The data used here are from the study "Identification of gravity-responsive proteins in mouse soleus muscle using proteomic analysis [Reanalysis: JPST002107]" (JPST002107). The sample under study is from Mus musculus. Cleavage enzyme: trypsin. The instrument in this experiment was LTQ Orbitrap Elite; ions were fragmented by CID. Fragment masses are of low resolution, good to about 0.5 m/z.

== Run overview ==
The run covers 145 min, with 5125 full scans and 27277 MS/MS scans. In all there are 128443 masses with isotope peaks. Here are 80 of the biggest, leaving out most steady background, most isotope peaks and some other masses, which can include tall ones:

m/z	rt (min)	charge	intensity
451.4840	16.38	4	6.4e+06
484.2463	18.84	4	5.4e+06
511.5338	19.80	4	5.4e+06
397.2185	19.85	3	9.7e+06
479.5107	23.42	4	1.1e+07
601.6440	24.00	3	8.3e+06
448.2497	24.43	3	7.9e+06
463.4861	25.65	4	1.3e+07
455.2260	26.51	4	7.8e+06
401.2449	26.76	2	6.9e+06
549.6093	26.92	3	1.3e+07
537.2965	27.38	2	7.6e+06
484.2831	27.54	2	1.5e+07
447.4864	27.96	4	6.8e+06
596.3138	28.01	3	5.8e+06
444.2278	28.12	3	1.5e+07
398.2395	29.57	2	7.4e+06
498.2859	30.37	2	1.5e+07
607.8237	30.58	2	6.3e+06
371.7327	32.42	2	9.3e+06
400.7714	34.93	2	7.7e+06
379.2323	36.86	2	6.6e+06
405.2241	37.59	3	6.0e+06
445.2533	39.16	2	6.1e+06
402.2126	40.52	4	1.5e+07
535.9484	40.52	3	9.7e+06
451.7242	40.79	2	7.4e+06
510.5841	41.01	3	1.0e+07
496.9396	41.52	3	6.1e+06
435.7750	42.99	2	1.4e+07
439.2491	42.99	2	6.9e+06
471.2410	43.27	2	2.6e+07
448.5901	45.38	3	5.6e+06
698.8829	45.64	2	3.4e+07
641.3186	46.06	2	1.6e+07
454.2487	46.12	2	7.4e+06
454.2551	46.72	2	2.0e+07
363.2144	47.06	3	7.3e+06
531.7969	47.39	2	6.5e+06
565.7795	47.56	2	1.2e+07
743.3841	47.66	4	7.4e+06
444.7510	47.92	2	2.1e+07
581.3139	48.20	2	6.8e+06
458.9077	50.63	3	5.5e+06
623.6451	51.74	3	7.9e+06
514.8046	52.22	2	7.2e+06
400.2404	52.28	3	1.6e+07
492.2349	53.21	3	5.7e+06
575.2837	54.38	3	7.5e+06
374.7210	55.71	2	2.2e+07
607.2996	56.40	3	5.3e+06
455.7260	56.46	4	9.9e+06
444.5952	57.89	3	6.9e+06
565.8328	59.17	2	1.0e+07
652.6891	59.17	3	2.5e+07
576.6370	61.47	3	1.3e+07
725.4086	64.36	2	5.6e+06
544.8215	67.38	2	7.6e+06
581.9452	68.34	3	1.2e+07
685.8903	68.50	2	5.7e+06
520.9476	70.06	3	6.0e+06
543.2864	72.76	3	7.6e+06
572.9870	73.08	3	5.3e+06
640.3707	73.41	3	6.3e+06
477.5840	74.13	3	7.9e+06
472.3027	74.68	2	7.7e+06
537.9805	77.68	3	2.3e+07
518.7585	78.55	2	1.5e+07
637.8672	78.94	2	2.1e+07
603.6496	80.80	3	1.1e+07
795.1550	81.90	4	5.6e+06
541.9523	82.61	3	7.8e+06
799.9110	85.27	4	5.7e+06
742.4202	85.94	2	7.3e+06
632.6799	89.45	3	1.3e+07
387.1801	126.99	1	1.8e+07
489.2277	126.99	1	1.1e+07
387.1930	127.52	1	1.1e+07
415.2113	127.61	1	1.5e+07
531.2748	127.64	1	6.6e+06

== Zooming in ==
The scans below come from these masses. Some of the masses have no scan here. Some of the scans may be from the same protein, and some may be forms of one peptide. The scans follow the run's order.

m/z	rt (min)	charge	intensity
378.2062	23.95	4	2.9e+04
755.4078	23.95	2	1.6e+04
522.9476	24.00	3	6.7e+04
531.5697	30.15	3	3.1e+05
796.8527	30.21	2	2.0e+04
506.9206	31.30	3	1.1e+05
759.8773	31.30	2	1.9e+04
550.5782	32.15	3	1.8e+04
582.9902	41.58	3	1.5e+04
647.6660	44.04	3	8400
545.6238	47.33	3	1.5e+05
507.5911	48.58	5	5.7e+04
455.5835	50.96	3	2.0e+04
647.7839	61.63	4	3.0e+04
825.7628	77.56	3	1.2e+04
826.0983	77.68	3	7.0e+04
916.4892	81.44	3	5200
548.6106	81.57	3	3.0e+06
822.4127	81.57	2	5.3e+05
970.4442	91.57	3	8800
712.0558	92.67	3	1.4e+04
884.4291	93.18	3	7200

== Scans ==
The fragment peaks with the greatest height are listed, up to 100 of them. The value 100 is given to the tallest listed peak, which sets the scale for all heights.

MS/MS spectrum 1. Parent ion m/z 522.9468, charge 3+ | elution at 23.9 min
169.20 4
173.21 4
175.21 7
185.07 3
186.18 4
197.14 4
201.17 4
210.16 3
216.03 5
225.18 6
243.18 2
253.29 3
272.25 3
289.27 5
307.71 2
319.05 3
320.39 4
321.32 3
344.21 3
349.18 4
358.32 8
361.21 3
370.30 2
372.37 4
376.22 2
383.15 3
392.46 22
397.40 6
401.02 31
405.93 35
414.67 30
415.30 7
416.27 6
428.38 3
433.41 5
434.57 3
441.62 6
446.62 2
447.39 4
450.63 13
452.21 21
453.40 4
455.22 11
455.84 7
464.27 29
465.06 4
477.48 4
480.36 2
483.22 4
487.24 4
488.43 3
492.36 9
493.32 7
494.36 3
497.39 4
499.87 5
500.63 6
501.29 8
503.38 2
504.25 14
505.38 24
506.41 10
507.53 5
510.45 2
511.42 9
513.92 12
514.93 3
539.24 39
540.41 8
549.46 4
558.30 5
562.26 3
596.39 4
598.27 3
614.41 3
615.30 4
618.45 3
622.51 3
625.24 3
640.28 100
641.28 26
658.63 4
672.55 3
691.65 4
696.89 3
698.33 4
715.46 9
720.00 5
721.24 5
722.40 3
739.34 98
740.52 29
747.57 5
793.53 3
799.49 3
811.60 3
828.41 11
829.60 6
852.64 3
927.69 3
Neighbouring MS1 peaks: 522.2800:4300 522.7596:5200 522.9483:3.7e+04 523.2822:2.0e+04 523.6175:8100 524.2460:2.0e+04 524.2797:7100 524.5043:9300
Peak labels:
- 452.21: y_3
- 539.24: y_4
- 640.28: y_5
- 739.34: y_6
- 186.18: b_1
- 243.18: b_2
- 715.46: b_6
- 828.41: b_7
- 414.67: b_7^2+
- 464.27: b_8^2+
- 405.93: b_7-18^2+
- 344.21: a_3
- 453.40: y_3 M+1
- 540.41: y_4 M+1
- 641.28: y_5 M+1
- 740.52: y_6 M+1
- 829.60: b_7 M+1
Suggested sequence: [+57.0215]-KGEKNTIVTSYNR
Chance of being right: 0.60
Other possibilities: K[+57.0215]GEKNTIVTSYNR, 0.10
The fragments leave the site open.
Protein: Aconitate hydratase, mitochondrial (Aco2, Q99KI0), if the peptide is right

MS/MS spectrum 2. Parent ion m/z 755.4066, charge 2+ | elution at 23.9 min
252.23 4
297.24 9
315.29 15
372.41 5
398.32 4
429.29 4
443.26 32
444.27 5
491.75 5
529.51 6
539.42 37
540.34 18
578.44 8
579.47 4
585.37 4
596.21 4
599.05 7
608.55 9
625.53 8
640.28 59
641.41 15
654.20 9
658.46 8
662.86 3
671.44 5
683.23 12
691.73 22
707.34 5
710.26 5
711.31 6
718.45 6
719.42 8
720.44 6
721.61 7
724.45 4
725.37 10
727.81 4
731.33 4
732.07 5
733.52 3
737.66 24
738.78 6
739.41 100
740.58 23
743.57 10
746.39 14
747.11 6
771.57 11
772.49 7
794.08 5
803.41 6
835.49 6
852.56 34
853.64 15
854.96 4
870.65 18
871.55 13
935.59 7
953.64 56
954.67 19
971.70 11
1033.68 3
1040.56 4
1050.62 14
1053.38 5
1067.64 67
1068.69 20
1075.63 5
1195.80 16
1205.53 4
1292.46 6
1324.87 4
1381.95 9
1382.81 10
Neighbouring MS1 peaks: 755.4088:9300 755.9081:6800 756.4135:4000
Peak labels:
- 539.42: y_4
- 640.28: y_5
- 739.41: y_6
- 852.56: y_7
- 953.64: y_8
- 1067.64: y_9
- 1195.80: y_10
- 1324.87: y_11
- 1381.95: y_12
- 691.73: y_12^2+
- 315.29: b_3
- 443.26: b_4
- 658.46: b_6
- 771.57: b_7
- 870.65: b_8
- 971.70: b_9
- 721.61: y_6-18
- 835.49: y_7-17
- 935.59: y_8-18
- 1050.62: y_9-17
- 654.20: y_11-18^2+
- 297.24: b_3-18
- 529.51: a_5
- 743.57: a_7
- 746.39: precursor-18^2+
- 444.27: b_4 M+1
- 740.58: y_6 M+1
- 772.49: b_7 M+1
- 871.55: b_8 M+1
- 1068.69: y_9 M+1
- 1382.81: y_12 M+1
Suggested sequence: KGEKNTIVTSYNR
Chance of being right: 0.99
Other possibilities: none close
Protein: Aconitate hydratase, mitochondrial (Aco2, Q99KI0)

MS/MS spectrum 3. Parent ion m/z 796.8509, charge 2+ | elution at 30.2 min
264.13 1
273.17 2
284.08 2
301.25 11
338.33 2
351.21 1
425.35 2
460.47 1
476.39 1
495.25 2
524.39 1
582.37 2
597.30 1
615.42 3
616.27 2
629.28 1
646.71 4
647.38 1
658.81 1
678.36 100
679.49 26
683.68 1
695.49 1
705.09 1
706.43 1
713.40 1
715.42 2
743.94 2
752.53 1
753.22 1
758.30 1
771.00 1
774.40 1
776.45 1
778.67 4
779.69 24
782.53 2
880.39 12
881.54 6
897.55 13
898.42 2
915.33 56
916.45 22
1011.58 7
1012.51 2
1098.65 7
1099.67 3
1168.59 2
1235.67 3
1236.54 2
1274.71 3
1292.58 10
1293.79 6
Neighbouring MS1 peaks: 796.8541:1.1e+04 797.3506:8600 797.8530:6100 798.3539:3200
Peak labels:
- 338.33: y_2
- 425.35: y_3
- 524.39: y_4
- 678.36: y_6
- 880.39: y_8
- 1011.58: y_9
- 1098.65: y_10
- 1235.67: y_11
- 1292.58: y_12
- 715.42: y_13^2+
- 301.25: b_2
- 582.37: b_5
- 915.33: b_8
- 1012.51: b_9
- 1168.59: b_11
- 1274.71: y_12-18
- 897.55: b_8-18
- 273.17: a_2
- 679.49: y_6 M+1
- 881.54: y_8 M+1
- 898.42: b_8-18 M+1
- 916.45: b_8 M+1
- 1099.67: y_10 M+1
- 1236.54: y_11 M+1
Suggested sequence: YHGHSMSDPGVSYR
Chance of being right: 0.99
Other possibilities: none close
Protein: Pyruvate dehydrogenase E1 component subunit alpha, somatic form, mitochondrial (Pdha1, P35486)

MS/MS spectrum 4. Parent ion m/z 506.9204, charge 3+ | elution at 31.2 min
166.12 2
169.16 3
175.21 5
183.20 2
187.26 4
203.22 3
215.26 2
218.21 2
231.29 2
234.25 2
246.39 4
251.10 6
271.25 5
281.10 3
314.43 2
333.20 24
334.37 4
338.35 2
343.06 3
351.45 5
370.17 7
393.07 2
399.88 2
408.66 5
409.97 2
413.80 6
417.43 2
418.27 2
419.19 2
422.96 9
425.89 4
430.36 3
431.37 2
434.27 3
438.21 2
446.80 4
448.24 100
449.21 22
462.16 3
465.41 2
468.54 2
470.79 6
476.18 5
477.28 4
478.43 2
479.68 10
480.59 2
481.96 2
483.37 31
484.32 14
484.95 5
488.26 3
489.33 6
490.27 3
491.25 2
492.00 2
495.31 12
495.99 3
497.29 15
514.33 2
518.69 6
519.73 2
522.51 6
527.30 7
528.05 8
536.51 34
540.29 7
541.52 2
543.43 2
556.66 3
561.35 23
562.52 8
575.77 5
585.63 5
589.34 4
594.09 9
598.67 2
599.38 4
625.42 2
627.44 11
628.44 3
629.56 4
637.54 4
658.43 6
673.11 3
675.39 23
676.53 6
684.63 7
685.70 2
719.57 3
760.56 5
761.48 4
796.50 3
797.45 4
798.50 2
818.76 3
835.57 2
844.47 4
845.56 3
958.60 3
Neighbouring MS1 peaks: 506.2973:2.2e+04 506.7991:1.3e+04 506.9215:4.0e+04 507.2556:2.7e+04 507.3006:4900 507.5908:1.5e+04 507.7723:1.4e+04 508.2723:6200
Peak labels:
- 175.21: y_1
- 333.20: y_3
- 448.24: y_4
- 561.35: y_5
- 675.39: y_6
- 370.17: b_3
- 483.37: b_4
- 540.29: b_5
- 627.44: b_6
- 844.47: b_8
- 422.96: b_8^2+
- 479.68: b_9^2+
- 536.51: b_10^2+
- 594.09: b_11^2+
- 449.21: y_4 M+1
- 562.52: y_5 M+1
- 628.44: b_6 M+1
- 676.53: y_6 M+1
- 845.56: b_8 M+1
Suggested sequence: NRVIGSGC[+57.0215]NLDSAR
Chance of being right: 0.99
Other possibilities: none close
Protein: L-lactate dehydrogenase A chain (Ldha, P06151)

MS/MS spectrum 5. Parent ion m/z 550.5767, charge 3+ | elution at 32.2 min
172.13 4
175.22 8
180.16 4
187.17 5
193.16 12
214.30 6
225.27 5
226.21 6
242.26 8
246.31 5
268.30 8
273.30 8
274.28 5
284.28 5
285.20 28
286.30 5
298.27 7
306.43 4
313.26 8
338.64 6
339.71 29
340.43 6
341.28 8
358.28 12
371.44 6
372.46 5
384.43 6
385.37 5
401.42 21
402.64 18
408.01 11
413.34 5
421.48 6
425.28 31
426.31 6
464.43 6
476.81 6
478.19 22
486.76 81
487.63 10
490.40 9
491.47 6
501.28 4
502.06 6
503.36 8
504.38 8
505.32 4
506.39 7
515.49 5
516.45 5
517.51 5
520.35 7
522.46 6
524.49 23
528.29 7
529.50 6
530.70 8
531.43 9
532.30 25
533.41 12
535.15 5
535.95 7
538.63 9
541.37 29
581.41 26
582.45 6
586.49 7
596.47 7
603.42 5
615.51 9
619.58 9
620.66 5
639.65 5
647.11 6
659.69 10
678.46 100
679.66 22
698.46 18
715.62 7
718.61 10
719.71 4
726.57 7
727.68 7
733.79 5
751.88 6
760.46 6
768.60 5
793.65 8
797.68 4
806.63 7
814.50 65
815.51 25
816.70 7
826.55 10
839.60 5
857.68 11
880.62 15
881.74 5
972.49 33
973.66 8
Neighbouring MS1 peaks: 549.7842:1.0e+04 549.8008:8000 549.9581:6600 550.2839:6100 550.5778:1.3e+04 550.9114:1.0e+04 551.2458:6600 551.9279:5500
Against scan 3, this peptide measures about 57.02 Da heavier. The peaks in common include scan 3's y_3, y_4, y_6 and y_8. Moved by the same mass: scan 3's b_2 to 358.28, b_8 to 972.49.
Peak labels:
- 175.22: y_1
- 425.28: y_3
- 524.49: y_4
- 581.41: y_5
- 678.46: y_6
- 880.62: y_8
- 358.28: b_2
- 972.49: b_8
- 486.76: b_8^2+
- 193.16: a_1
- 426.31: y_3 M+1
- 582.45: y_5 M+1
- 679.66: y_6 M+1
- 881.74: y_8 M+1
- 973.66: b_8 M+1
Suggested sequence: [+57.0215]-YHGHSMSDPGVSYR
Chance of being right: 0.70
Other possibilities: YH[+57.0215]GHSMSDPGVSYR, 0.10
The fragments leave the site open.
Protein: Pyruvate dehydrogenase E1 component subunit alpha, somatic form, mitochondrial (Pdha1, P35486)

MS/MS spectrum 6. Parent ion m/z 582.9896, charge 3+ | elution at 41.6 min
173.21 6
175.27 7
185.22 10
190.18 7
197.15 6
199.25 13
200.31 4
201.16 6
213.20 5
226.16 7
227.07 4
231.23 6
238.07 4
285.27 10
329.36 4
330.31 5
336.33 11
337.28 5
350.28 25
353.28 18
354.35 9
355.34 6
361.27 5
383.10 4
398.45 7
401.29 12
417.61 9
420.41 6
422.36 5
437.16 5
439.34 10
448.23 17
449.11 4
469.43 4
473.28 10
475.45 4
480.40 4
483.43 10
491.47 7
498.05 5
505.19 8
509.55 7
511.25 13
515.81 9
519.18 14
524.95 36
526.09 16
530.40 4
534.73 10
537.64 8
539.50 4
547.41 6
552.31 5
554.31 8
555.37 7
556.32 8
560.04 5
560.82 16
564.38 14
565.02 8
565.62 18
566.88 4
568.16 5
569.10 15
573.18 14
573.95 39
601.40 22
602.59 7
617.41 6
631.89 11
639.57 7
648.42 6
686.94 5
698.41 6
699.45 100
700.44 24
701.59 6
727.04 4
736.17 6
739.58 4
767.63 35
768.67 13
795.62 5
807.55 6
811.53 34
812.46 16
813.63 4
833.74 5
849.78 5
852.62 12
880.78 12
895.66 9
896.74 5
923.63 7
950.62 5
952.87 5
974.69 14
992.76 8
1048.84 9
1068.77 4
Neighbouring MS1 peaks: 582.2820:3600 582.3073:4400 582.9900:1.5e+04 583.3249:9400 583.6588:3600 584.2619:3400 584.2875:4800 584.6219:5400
Peak labels:
- 175.27: y_1
- 473.28: y_4
- 699.45: y_6
- 895.66: y_8
- 573.95: y_11^2+
- 201.16: b_2
- 530.40: b_6
- 601.40: b_7
- 698.41: b_8
- 795.62: b_9
- 852.62: b_10
- 475.45: b_11^2+
- 524.95: b_12^2+
- 564.38: b_13-18^2+
- 173.21: a_2
- 602.59: b_7 M+1
- 700.44: y_6 M+1
- 896.74: y_8 M+1
Suggested sequence: SLGKGSAPPGPVPEGQIR
Chance of being right: 0.99
Other possibilities: none close
Protein: Glutathione S-transferase omega-1 (Gsto1, O09131)

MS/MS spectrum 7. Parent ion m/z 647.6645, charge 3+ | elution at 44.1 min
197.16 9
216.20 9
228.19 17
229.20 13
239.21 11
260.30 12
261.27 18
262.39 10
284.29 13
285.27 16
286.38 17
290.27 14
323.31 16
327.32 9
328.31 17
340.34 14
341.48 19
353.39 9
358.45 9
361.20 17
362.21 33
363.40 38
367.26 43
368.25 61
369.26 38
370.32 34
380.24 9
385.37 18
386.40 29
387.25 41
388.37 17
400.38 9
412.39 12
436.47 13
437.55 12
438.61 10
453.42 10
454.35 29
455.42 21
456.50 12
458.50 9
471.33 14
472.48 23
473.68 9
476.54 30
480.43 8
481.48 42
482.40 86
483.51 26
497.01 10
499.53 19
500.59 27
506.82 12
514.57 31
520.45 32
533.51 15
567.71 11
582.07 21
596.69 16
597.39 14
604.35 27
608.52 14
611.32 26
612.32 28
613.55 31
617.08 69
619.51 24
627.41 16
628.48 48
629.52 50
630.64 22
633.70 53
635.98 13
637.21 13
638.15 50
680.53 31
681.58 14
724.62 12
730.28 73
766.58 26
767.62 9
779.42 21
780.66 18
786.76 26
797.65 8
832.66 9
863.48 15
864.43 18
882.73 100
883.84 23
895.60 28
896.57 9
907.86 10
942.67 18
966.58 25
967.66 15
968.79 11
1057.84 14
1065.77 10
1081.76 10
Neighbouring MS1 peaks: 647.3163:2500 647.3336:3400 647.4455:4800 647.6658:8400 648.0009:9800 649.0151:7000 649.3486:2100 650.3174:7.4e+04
Peak labels:
- 520.45: y_5
- 619.51: y_6
- 779.42: y_7
- 680.53: y_12^2+
- 730.28: y_13^2+
- 500.59: b_9^2+
- 797.65: b_14^2+
Suggested sequence: [+43.0058]-TPKIVSSKDYC[+57.0215]VTANSK
Chance of being right: 0.80
Other possibilities: TPK[+43.0058]IVSSKDYC[+57.0215]VTANSK, 0.05
The fragments leave the site open.
Protein: L-lactate dehydrogenase A chain (Ldha, P06151)

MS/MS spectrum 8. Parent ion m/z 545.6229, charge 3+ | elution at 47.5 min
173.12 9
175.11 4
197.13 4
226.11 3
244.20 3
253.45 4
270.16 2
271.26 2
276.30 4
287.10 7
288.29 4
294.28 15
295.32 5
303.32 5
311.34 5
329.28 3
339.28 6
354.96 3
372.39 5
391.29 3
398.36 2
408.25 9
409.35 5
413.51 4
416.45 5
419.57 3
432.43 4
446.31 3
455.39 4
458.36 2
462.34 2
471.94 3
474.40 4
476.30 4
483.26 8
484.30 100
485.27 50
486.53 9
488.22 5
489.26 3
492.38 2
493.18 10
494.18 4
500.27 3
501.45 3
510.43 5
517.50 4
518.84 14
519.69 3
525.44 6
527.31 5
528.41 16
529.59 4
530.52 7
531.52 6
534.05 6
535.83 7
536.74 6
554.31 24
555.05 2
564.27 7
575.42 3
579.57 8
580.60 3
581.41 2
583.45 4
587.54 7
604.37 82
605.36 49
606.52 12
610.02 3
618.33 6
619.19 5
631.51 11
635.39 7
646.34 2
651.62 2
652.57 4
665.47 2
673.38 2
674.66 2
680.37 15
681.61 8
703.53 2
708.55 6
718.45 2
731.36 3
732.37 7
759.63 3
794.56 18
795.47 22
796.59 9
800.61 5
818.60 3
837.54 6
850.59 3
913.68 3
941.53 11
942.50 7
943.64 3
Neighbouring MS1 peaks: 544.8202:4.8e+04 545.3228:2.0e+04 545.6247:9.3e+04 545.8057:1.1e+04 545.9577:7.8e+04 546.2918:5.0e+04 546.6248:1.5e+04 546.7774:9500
Peak labels:
- 303.32: y_2
- 416.45: y_3
- 579.57: y_4
- 708.55: y_5
- 837.54: y_6
- 483.26: y_7^2+
- 518.84: y_8^2+
- 554.31: y_9^2+
- 173.12: b_1
- 287.10: b_2
- 528.41: b_4
- 529.59: b_4 M+1
- 580.60: y_4 M+1
Suggested sequence: [+43.0058]-ENLKAAQEEYIKR
Chance of being right: 0.85
Other possibilities: none close
Protein: Fructose-bisphosphate aldolase A (Aldoa, P05064)

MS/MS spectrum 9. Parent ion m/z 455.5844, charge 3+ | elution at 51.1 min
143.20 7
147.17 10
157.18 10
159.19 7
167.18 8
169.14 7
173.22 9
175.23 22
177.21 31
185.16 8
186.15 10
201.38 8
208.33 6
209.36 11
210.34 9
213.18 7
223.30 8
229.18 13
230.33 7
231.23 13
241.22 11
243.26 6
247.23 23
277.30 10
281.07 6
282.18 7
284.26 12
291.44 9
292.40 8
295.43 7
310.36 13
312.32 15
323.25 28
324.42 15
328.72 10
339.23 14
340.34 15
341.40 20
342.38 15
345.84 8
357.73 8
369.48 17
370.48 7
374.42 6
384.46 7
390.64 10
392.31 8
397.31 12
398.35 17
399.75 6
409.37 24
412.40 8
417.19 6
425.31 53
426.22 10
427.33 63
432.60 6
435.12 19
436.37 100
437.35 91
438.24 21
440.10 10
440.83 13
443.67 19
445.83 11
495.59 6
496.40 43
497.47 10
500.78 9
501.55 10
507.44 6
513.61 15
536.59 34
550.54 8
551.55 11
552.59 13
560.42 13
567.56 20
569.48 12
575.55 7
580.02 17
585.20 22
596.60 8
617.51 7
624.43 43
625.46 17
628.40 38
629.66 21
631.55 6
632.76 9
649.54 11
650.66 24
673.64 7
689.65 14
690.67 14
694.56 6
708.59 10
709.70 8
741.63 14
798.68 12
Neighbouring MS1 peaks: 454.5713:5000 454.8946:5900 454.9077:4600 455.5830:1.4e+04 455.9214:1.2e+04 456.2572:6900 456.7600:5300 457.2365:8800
Peak labels:
- 175.23: y_1
- 312.32: y_2
- 425.31: y_3
- 213.18: y_3^2+
- 496.40: y_4
- 567.56: y_5
- 624.43: y_6
- 369.48: y_7^2+
- 384.46: b_3
- 628.40: b_5
- 399.75: b_7^2+
- 243.26: a_2
- 426.22: y_3 M+1
- 497.47: y_4 M+1
- 625.46: y_6 M+1
Suggested sequence: [+57.0215]-GRLEDLGAALHR
Chance of being right: 0.50
Other possibilities: GRLE[+57.0215]DLGAALHR, 0.10
The fragments leave the site open.
Protein: Inactive ADP-ribosyltransferase ARH2 (Adprhl1, Q8BGK2), if the peptide is right

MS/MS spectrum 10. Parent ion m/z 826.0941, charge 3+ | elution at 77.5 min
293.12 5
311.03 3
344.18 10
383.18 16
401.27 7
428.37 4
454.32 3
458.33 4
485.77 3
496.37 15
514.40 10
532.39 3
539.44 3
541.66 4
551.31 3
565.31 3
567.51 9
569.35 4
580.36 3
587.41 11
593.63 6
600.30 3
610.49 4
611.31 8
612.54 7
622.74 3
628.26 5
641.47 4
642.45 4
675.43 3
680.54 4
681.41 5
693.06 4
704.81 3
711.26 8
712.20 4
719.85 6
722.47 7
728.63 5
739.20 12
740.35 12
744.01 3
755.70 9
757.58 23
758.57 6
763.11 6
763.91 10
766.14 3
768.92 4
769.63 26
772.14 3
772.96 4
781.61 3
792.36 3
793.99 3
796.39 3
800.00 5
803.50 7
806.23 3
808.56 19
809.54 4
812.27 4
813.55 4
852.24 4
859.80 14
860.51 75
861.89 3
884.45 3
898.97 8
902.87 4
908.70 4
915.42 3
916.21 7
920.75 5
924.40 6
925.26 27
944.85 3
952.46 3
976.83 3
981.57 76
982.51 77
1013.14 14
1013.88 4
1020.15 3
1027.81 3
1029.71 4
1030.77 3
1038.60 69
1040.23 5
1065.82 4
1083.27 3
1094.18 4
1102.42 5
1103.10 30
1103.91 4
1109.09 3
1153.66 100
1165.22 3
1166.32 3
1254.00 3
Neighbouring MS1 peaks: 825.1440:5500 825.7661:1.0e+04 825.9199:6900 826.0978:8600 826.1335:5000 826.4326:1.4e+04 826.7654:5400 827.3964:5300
Peak labels:
- 567.51: y_5
- 680.54: y_6
- 755.70: y_13^2+
- 860.51: y_15^2+
- 925.26: y_16^2+
- 981.57: y_17^2+
- 1038.60: y_18^2+
- 1103.10: y_19^2+
- 1153.66: y_20^2+
- 769.63: y_20^3+
- 401.27: b_4
- 514.40: b_5
- 757.58: b_7
- 496.37: b_5-18
- 758.57: b_7 M+1
Suggested sequence: AVTELNEPLSN[+0.9840]EDRNLLSVAYK
Chance of being right: 0.45
Other possibilities: AVTELNEPLSNEDRN[+0.9840]LLSVAYK, 0.45
The fragments leave the site open.
Protein: 14-3-3 protein eta (Ywhah, P68510)

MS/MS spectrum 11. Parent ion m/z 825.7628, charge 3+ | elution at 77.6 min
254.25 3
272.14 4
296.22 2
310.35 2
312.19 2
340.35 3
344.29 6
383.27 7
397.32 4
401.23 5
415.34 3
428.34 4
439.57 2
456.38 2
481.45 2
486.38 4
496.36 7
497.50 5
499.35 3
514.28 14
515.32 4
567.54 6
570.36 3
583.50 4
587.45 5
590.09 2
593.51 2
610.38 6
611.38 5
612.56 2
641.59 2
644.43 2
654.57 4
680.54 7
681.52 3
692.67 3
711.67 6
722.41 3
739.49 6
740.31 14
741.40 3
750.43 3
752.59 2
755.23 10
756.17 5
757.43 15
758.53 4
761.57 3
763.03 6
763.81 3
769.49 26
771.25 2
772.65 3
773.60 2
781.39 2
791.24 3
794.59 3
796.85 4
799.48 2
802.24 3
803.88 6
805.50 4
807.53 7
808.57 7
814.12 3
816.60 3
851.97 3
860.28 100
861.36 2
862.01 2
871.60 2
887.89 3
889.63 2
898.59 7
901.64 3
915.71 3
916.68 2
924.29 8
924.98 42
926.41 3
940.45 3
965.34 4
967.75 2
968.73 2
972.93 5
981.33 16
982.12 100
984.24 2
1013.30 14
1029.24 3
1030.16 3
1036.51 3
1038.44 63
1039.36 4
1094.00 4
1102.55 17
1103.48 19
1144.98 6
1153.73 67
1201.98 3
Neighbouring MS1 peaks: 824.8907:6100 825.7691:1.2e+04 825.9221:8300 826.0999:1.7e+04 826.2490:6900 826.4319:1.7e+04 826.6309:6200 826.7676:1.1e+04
Peak labels:
- 310.35: y_2
- 567.54: y_5
- 680.54: y_6
- 755.23: y_13^2+
- 860.28: y_15^2+
- 981.33: y_17^2+
- 1038.44: y_18^2+
- 1102.55: y_19^2+
- 769.49: y_20^3+
- 401.23: b_4
- 514.28: b_5
- 757.43: b_7
- 740.31: b_7-17
- 515.32: b_5 M+1
- 681.52: y_6 M+1
- 741.40: b_7-17 M+1
- 758.53: b_7 M+1
Suggested sequence: AVTELNEPLSNEDRNLLSVAYK
Chance of being right: 0.99
Other possibilities: none close
Protein: 14-3-3 protein eta (Ywhah, P68510)

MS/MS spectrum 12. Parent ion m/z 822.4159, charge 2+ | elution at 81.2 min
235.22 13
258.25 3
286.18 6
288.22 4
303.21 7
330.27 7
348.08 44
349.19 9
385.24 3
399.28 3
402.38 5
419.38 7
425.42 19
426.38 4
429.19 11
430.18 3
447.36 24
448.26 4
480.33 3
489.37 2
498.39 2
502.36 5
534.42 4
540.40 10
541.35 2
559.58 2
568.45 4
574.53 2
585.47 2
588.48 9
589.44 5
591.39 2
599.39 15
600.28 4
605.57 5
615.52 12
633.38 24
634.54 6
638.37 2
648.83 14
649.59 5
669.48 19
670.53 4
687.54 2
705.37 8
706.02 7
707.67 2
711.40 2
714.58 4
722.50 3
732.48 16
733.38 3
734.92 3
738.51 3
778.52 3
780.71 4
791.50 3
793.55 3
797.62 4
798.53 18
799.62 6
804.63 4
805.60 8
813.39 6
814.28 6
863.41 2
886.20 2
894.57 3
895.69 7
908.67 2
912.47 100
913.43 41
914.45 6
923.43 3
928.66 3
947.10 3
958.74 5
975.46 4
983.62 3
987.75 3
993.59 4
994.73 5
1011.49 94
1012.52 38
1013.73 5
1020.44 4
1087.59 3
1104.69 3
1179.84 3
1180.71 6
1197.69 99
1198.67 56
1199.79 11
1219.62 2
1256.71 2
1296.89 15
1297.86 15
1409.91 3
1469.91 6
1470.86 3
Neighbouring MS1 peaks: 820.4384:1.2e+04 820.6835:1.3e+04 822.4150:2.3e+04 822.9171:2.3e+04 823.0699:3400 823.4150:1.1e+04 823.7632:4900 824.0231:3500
Peak labels:
- 288.22: y_2
- 425.42: y_3
- 540.40: y_4
- 669.48: y_5
- 798.53: y_6
- 912.47: y_7
- 1011.49: y_8
- 1197.69: y_9
- 599.39: y_9^2+
- 1296.89: y_10
- 648.83: y_10^2+
- 1409.91: y_11
- 705.37: y_11^2+
- 235.22: b_2
- 348.08: b_3
- 447.36: b_4
- 633.38: b_5
- 732.48: b_6
- 975.46: b_8
- 1104.69: b_9
- 1219.62: b_10
- 1469.91: b_12
- 894.57: y_7-18
- 993.59: y_8-18
- 1180.71: y_9-17
- 330.27: b_3-18
- 429.19: b_4-18
- 615.52: b_5-18
- 714.58: b_6-18
- 1087.59: b_9-17
- 419.38: a_4
- 605.57: a_5
- 426.38: y_3 M+1
- 430.18: b_4-18 M+1
- 448.26: b_4 M+1
- 541.35: y_4 M+1
- 634.54: b_5 M+1
- 670.53: y_5 M+1
- 733.38: b_6 M+1
- 799.62: y_6 M+1
- 913.43: y_7 M+1
- 1012.52: y_8 M+1
- 1198.67: y_9 M+1
- 1297.86: y_10 M+1
- 1470.86: b_12 M+1
Suggested sequence: SFLVWVNEEDHLR
Chance of being right: 0.99
Other possibilities: none close
Protein: Creatine kinase M-type (Ckm, P07310)

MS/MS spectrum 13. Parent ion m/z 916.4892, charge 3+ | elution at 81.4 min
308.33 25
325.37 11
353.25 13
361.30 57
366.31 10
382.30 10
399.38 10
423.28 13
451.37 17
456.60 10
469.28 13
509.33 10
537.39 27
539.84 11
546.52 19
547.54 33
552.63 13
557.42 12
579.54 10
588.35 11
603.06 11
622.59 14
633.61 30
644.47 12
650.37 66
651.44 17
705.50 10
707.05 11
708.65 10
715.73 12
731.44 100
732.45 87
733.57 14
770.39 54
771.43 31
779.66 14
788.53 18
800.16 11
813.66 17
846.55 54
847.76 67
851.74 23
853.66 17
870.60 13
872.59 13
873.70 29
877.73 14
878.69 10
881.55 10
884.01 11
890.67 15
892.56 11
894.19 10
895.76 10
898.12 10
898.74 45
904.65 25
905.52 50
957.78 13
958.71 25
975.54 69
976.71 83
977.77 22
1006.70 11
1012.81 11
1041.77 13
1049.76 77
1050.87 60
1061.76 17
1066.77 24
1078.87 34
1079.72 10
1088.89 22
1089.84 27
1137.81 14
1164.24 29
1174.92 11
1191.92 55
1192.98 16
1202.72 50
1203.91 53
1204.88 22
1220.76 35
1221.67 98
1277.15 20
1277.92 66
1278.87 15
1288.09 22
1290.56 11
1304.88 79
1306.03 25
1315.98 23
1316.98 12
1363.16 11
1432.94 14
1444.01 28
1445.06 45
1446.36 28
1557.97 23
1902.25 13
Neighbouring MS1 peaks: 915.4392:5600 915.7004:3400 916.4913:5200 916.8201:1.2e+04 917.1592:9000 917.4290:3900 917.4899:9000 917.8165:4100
Peak labels:
- 361.30: y_3
- 546.52: y_5
- 731.44: y_7
- 366.31: y_7^2+
- 846.55: y_8
- 975.54: y_9
- 1088.89: y_10
- 1202.72: y_11
- 1315.98: y_12
- 1444.01: y_14
- 1049.76: y_20^2+
- 1220.76: y_23^2+
- 1277.15: y_24^2+
- 308.33: b_3
- 423.28: b_4
- 537.39: b_5
- 650.37: b_6
- 1078.87: b_10
- 539.84: b_10^2+
- 1191.92: b_11
- 1304.88: b_12
- 1432.94: b_14
- 1902.25: b_18
- 509.33: a_5
- 651.44: b_6 M+1
- 1079.72: b_10 M+1
- 1192.98: b_11 M+1
- 1306.03: b_12 M+1
- 1316.98: y_12 M+1
Suggested sequence: GHLDNISNNLLIGAINIEN[+0.9840]GKANSVR
Chance of being right: 0.80
Other possibilities: GHLDNISNNLLIGAINIENGKAN[+0.9840]SVR, 0.15
The fragments leave the site open.
Protein: Aconitate hydratase, mitochondrial (Aco2, Q99KI0)

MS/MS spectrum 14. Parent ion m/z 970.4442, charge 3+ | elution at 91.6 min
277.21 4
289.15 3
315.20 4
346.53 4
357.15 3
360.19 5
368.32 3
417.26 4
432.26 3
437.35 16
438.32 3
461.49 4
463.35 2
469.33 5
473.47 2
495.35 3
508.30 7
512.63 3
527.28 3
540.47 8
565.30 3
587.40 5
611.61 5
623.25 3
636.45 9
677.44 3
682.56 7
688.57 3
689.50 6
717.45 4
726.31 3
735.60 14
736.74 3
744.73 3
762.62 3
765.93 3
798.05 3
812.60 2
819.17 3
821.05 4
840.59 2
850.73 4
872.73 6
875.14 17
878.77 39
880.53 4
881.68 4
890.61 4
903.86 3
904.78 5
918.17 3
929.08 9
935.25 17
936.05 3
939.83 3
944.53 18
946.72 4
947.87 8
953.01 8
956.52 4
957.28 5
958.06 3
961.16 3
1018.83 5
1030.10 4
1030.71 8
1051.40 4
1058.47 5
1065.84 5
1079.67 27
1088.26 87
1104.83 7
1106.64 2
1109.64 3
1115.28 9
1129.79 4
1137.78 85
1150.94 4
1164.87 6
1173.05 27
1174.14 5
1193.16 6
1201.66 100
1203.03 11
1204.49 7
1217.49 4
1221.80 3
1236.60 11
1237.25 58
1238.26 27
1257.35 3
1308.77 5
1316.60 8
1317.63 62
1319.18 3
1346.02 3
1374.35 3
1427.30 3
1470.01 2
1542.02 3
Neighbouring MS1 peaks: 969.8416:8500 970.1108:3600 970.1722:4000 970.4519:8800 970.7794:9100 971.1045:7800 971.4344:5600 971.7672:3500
Peak labels:
- 432.26: y_4
- 689.50: y_6
- 957.28: y_16^2+
- 1030.71: y_17^2+
- 1088.26: y_18^2+
- 1137.78: y_19^2+
- 1173.05: y_20^2+
- 1201.66: y_21^2+
- 1237.25: y_22^2+
- 878.77: y_23^3+
- 277.21: b_2
- 437.35: b_3
- 508.30: b_4
- 565.30: b_5
- 636.45: b_6
- 735.60: b_7
- 717.45: b_7-18
- 438.32: b_3 M+1
- 736.74: b_7 M+1
Suggested sequence: YLC[+57.0215]AGAVDFYNNLENFN[+0.9840]VDKEAGER
Chance of being right: 0.30
Other possibilities: YLC[+57.0215]AGAVDFYNNLEN[+0.9840]FNVDKEAGER, 0.20; YLC[+57.0215]AGAVDFYNN[+0.9840]LENFNVDKEAGER, 0.20; YLC[+57.0215]AGAVDFYN[+0.9840]NLENFNVDKEAGER, 0.15
The fragments leave the site open.
Protein: Glycogen [starch] synthase, muscle (Gys1, Q9Z1E4)

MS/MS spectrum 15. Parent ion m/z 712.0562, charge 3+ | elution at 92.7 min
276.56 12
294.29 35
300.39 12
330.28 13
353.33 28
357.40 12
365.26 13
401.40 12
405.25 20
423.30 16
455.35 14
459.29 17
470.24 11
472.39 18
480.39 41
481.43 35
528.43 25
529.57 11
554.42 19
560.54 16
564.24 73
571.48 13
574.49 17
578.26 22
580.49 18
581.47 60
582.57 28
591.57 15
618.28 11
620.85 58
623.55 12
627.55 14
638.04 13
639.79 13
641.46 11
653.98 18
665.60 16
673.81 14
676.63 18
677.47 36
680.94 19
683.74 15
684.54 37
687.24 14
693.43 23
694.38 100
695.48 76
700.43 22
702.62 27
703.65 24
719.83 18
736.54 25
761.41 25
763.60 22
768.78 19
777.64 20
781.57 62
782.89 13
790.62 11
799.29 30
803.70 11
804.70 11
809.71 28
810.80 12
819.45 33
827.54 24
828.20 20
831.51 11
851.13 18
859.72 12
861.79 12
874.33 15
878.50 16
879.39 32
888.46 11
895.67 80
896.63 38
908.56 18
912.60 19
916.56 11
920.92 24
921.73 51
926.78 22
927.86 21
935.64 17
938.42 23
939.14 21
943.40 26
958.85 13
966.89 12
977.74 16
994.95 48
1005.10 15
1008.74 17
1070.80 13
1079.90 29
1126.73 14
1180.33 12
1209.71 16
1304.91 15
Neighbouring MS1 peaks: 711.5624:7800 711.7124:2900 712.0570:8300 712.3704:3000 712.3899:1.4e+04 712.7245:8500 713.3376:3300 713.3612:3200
Peak labels:
- 294.29: y_2
- 423.30: y_3
- 480.39: y_4
- 581.47: y_5
- 694.38: y_6
- 781.57: y_7
- 895.67: y_8
- 1008.74: y_9
- 627.55: b_5
- 827.54: b_7
- 926.78: b_8
- 528.43: b_9^2+
- 1126.73: b_10
- 564.24: b_10^2+
- 620.85: b_11^2+
- 777.64: b_14^2+
- 828.20: b_15^2+
- 994.95: b_18^2+
- 677.47: b_12^2+ or y_6-17
- 582.57: y_5 M+1
- 896.63: y_8 M+1
Suggested sequence: RAVEK[+43.0058]LSVEALNSLTGEFK
Chance of being right: 0.50
Other possibilities: [+43.0058]-RAVEKLSVEALNSLTGEFK, 0.35
The fragments leave the site open.
Protein: Creatine kinase M-type (Ckm, P07310)

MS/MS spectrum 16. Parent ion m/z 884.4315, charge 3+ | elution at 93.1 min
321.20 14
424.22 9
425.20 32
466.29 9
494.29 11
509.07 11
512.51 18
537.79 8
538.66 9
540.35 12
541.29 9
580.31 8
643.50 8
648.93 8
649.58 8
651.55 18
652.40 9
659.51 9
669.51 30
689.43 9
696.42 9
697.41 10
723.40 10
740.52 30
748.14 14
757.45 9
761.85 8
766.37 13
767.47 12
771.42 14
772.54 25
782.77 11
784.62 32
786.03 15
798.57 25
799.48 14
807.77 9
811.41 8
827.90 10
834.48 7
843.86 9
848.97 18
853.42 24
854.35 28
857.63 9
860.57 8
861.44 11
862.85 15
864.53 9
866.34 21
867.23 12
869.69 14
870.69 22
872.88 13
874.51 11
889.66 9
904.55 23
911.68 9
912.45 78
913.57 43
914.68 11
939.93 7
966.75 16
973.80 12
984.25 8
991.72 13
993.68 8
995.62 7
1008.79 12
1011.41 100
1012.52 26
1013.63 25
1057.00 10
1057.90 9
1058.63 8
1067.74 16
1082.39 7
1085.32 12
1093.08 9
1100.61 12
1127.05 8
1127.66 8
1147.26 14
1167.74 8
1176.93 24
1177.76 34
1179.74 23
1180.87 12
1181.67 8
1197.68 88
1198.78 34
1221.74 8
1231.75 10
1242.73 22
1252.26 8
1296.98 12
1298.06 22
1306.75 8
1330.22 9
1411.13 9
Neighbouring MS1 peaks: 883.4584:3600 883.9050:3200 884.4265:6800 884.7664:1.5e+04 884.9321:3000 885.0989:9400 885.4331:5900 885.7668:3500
Compared with scan 12, this peptide measures about 1007.46 Da heavier. Shared peaks include that scan's y_3, y_4, y_5, y_6, y_7, y_8, y_9 and y_10^2+. Moved by the same mass: scan 12's b_2 to 1242.73 (b_10 here).
Peak labels:
- 425.20: y_3
- 540.35: y_4
- 669.51: y_5
- 798.57: y_6
- 912.45: y_7
- 1011.41: y_8
- 1197.68: y_9
- 648.93: y_10^2+
- 766.37: b_6
- 1242.73: b_10
- 870.69: b_14^2+
- 799.48: y_6 M+1
- 913.57: y_7 M+1
- 1012.52: y_8 M+1
- 1198.78: y_9 M+1
Suggested sequence: [+43.0058]-GIWHNDNKSFLVWVNEEDHLR
Chance of being right: 0.55
Other possibilities: GIWHNDNK[+43.0058]SFLVWVNEEDHLR, 0.25
The fragments leave the site open.
Protein: Creatine kinase M-type (Ckm, P07310), if the peptide is right

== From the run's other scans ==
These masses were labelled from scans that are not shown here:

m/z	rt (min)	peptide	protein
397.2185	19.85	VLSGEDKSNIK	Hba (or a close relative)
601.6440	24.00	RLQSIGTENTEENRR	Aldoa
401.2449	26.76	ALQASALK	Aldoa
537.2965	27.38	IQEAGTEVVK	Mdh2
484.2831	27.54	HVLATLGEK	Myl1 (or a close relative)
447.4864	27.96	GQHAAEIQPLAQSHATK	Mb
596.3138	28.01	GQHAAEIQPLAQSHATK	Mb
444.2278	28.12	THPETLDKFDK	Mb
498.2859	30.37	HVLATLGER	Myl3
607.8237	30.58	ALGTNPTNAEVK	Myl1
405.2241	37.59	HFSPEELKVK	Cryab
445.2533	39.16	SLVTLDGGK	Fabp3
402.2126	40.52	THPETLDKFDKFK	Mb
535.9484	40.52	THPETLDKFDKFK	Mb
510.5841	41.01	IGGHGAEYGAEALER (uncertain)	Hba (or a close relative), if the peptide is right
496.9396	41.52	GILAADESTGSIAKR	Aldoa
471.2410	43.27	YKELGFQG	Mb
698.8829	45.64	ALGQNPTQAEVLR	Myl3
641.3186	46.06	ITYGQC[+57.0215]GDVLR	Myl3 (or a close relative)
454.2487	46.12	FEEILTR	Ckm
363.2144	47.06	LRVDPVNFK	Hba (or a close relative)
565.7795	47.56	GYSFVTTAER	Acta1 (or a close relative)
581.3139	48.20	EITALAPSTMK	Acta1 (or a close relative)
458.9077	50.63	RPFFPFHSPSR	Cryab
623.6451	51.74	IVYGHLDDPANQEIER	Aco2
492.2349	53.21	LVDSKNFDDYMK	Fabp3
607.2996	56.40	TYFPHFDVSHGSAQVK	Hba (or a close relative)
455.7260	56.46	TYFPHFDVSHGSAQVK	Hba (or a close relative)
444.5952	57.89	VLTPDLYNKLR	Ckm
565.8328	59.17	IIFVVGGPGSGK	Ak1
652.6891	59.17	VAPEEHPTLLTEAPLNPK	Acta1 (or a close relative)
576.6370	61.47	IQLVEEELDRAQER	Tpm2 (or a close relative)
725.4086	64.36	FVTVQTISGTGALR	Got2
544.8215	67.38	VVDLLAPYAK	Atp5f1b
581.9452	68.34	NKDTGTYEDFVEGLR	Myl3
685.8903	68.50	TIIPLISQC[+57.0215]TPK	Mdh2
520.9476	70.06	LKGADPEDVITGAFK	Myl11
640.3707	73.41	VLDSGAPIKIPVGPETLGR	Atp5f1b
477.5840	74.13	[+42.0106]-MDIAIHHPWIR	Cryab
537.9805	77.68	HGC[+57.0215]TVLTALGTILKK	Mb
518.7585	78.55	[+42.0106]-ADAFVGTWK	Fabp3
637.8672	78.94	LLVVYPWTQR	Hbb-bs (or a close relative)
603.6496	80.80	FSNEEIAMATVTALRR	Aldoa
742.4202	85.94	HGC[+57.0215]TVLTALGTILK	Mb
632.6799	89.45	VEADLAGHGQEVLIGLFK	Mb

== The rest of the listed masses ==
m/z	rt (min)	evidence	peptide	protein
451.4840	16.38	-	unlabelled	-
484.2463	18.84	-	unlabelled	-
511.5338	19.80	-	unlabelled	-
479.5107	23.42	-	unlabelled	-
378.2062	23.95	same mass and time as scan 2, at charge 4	KGEKNTIVTSYNR	Aco2
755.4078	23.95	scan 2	KGEKNTIVTSYNR	Aco2
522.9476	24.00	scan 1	[+57.0215]-KGEKNTIVTSYNR (uncertain)	Aco2, if the peptide is right
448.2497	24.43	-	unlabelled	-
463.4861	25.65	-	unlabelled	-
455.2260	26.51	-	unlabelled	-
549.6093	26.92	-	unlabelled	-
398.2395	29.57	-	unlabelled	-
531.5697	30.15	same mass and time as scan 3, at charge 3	YHGHSMSDPGVSYR	Pdha1
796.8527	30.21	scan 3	YHGHSMSDPGVSYR	Pdha1
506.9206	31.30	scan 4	NRVIGSGC[+57.0215]NLDSAR	Ldha
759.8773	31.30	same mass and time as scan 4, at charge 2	NRVIGSGC[+57.0215]NLDSAR	Ldha
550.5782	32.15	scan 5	[+57.0215]-YHGHSMSDPGVSYR (site uncertain)	Pdha1
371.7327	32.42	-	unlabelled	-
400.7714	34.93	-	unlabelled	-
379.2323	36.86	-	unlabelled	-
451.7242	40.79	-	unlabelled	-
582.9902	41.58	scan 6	SLGKGSAPPGPVPEGQIR	Gsto1
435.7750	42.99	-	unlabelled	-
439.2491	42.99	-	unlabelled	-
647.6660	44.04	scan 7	[+43.0058]-TPKIVSSKDYC[+57.0215]VTANSK (site uncertain)	Ldha
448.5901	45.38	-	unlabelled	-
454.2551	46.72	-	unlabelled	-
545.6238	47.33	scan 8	[+43.0058]-ENLKAAQEEYIKR	Aldoa
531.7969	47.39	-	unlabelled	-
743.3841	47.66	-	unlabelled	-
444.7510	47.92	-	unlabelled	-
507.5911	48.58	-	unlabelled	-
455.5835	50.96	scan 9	[+57.0215]-GRLEDLGAALHR (only a guess)	Adprhl1, if the peptide is right
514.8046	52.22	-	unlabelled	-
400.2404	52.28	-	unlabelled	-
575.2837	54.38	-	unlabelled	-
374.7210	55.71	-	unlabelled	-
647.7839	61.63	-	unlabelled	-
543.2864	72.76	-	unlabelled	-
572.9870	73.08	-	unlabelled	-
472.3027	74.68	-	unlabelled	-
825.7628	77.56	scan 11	AVTELNEPLSNEDRNLLSVAYK	Ywhah
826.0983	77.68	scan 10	AVTELNEPLSN[+0.9840]EDRNLLSVAYK (site uncertain)	Ywhah
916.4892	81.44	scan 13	GHLDNISNNLLIGAINIEN[+0.9840]GKANSVR (site uncertain)	Aco2
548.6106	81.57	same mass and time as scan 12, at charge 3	SFLVWVNEEDHLR	Ckm
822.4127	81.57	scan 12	SFLVWVNEEDHLR	Ckm
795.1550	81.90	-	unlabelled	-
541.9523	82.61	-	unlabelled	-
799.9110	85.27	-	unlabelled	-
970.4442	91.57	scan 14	YLC[+57.0215]AGAVDFYNNLENFN[+0.9840]VDKEAGER (site uncertain)	Gys1
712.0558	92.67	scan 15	RAVEK[+43.0058]LSVEALNSLTGEFK (site uncertain)	Ckm
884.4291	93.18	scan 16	[+43.0058]-GIWHNDNKSFLVWVNEEDHLR (uncertain)	Ckm, if the peptide is right
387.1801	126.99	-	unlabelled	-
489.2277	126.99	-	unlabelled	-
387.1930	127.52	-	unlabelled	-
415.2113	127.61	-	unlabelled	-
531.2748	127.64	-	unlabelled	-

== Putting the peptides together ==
- Scans 2 and 13: 2 peptides of Aconitate hydratase, mitochondrial (Aco2, Q99KI0). These scans cover residues 462-474 and 608-633 of its 780 residues. Scan 1 may belong here too.
- Scans 4 and 7: 2 peptides of L-lactate dehydrogenase A chain (Ldha, P06151). These scans cover residues 74-90 and 156-169 of its 332 residues.
- Scans 12 and 15: 2 peptides of Creatine kinase M-type (Ckm, P07310). These scans cover residues 152-170 and 224-236 of its 381 residues. Scan 16 may belong here too.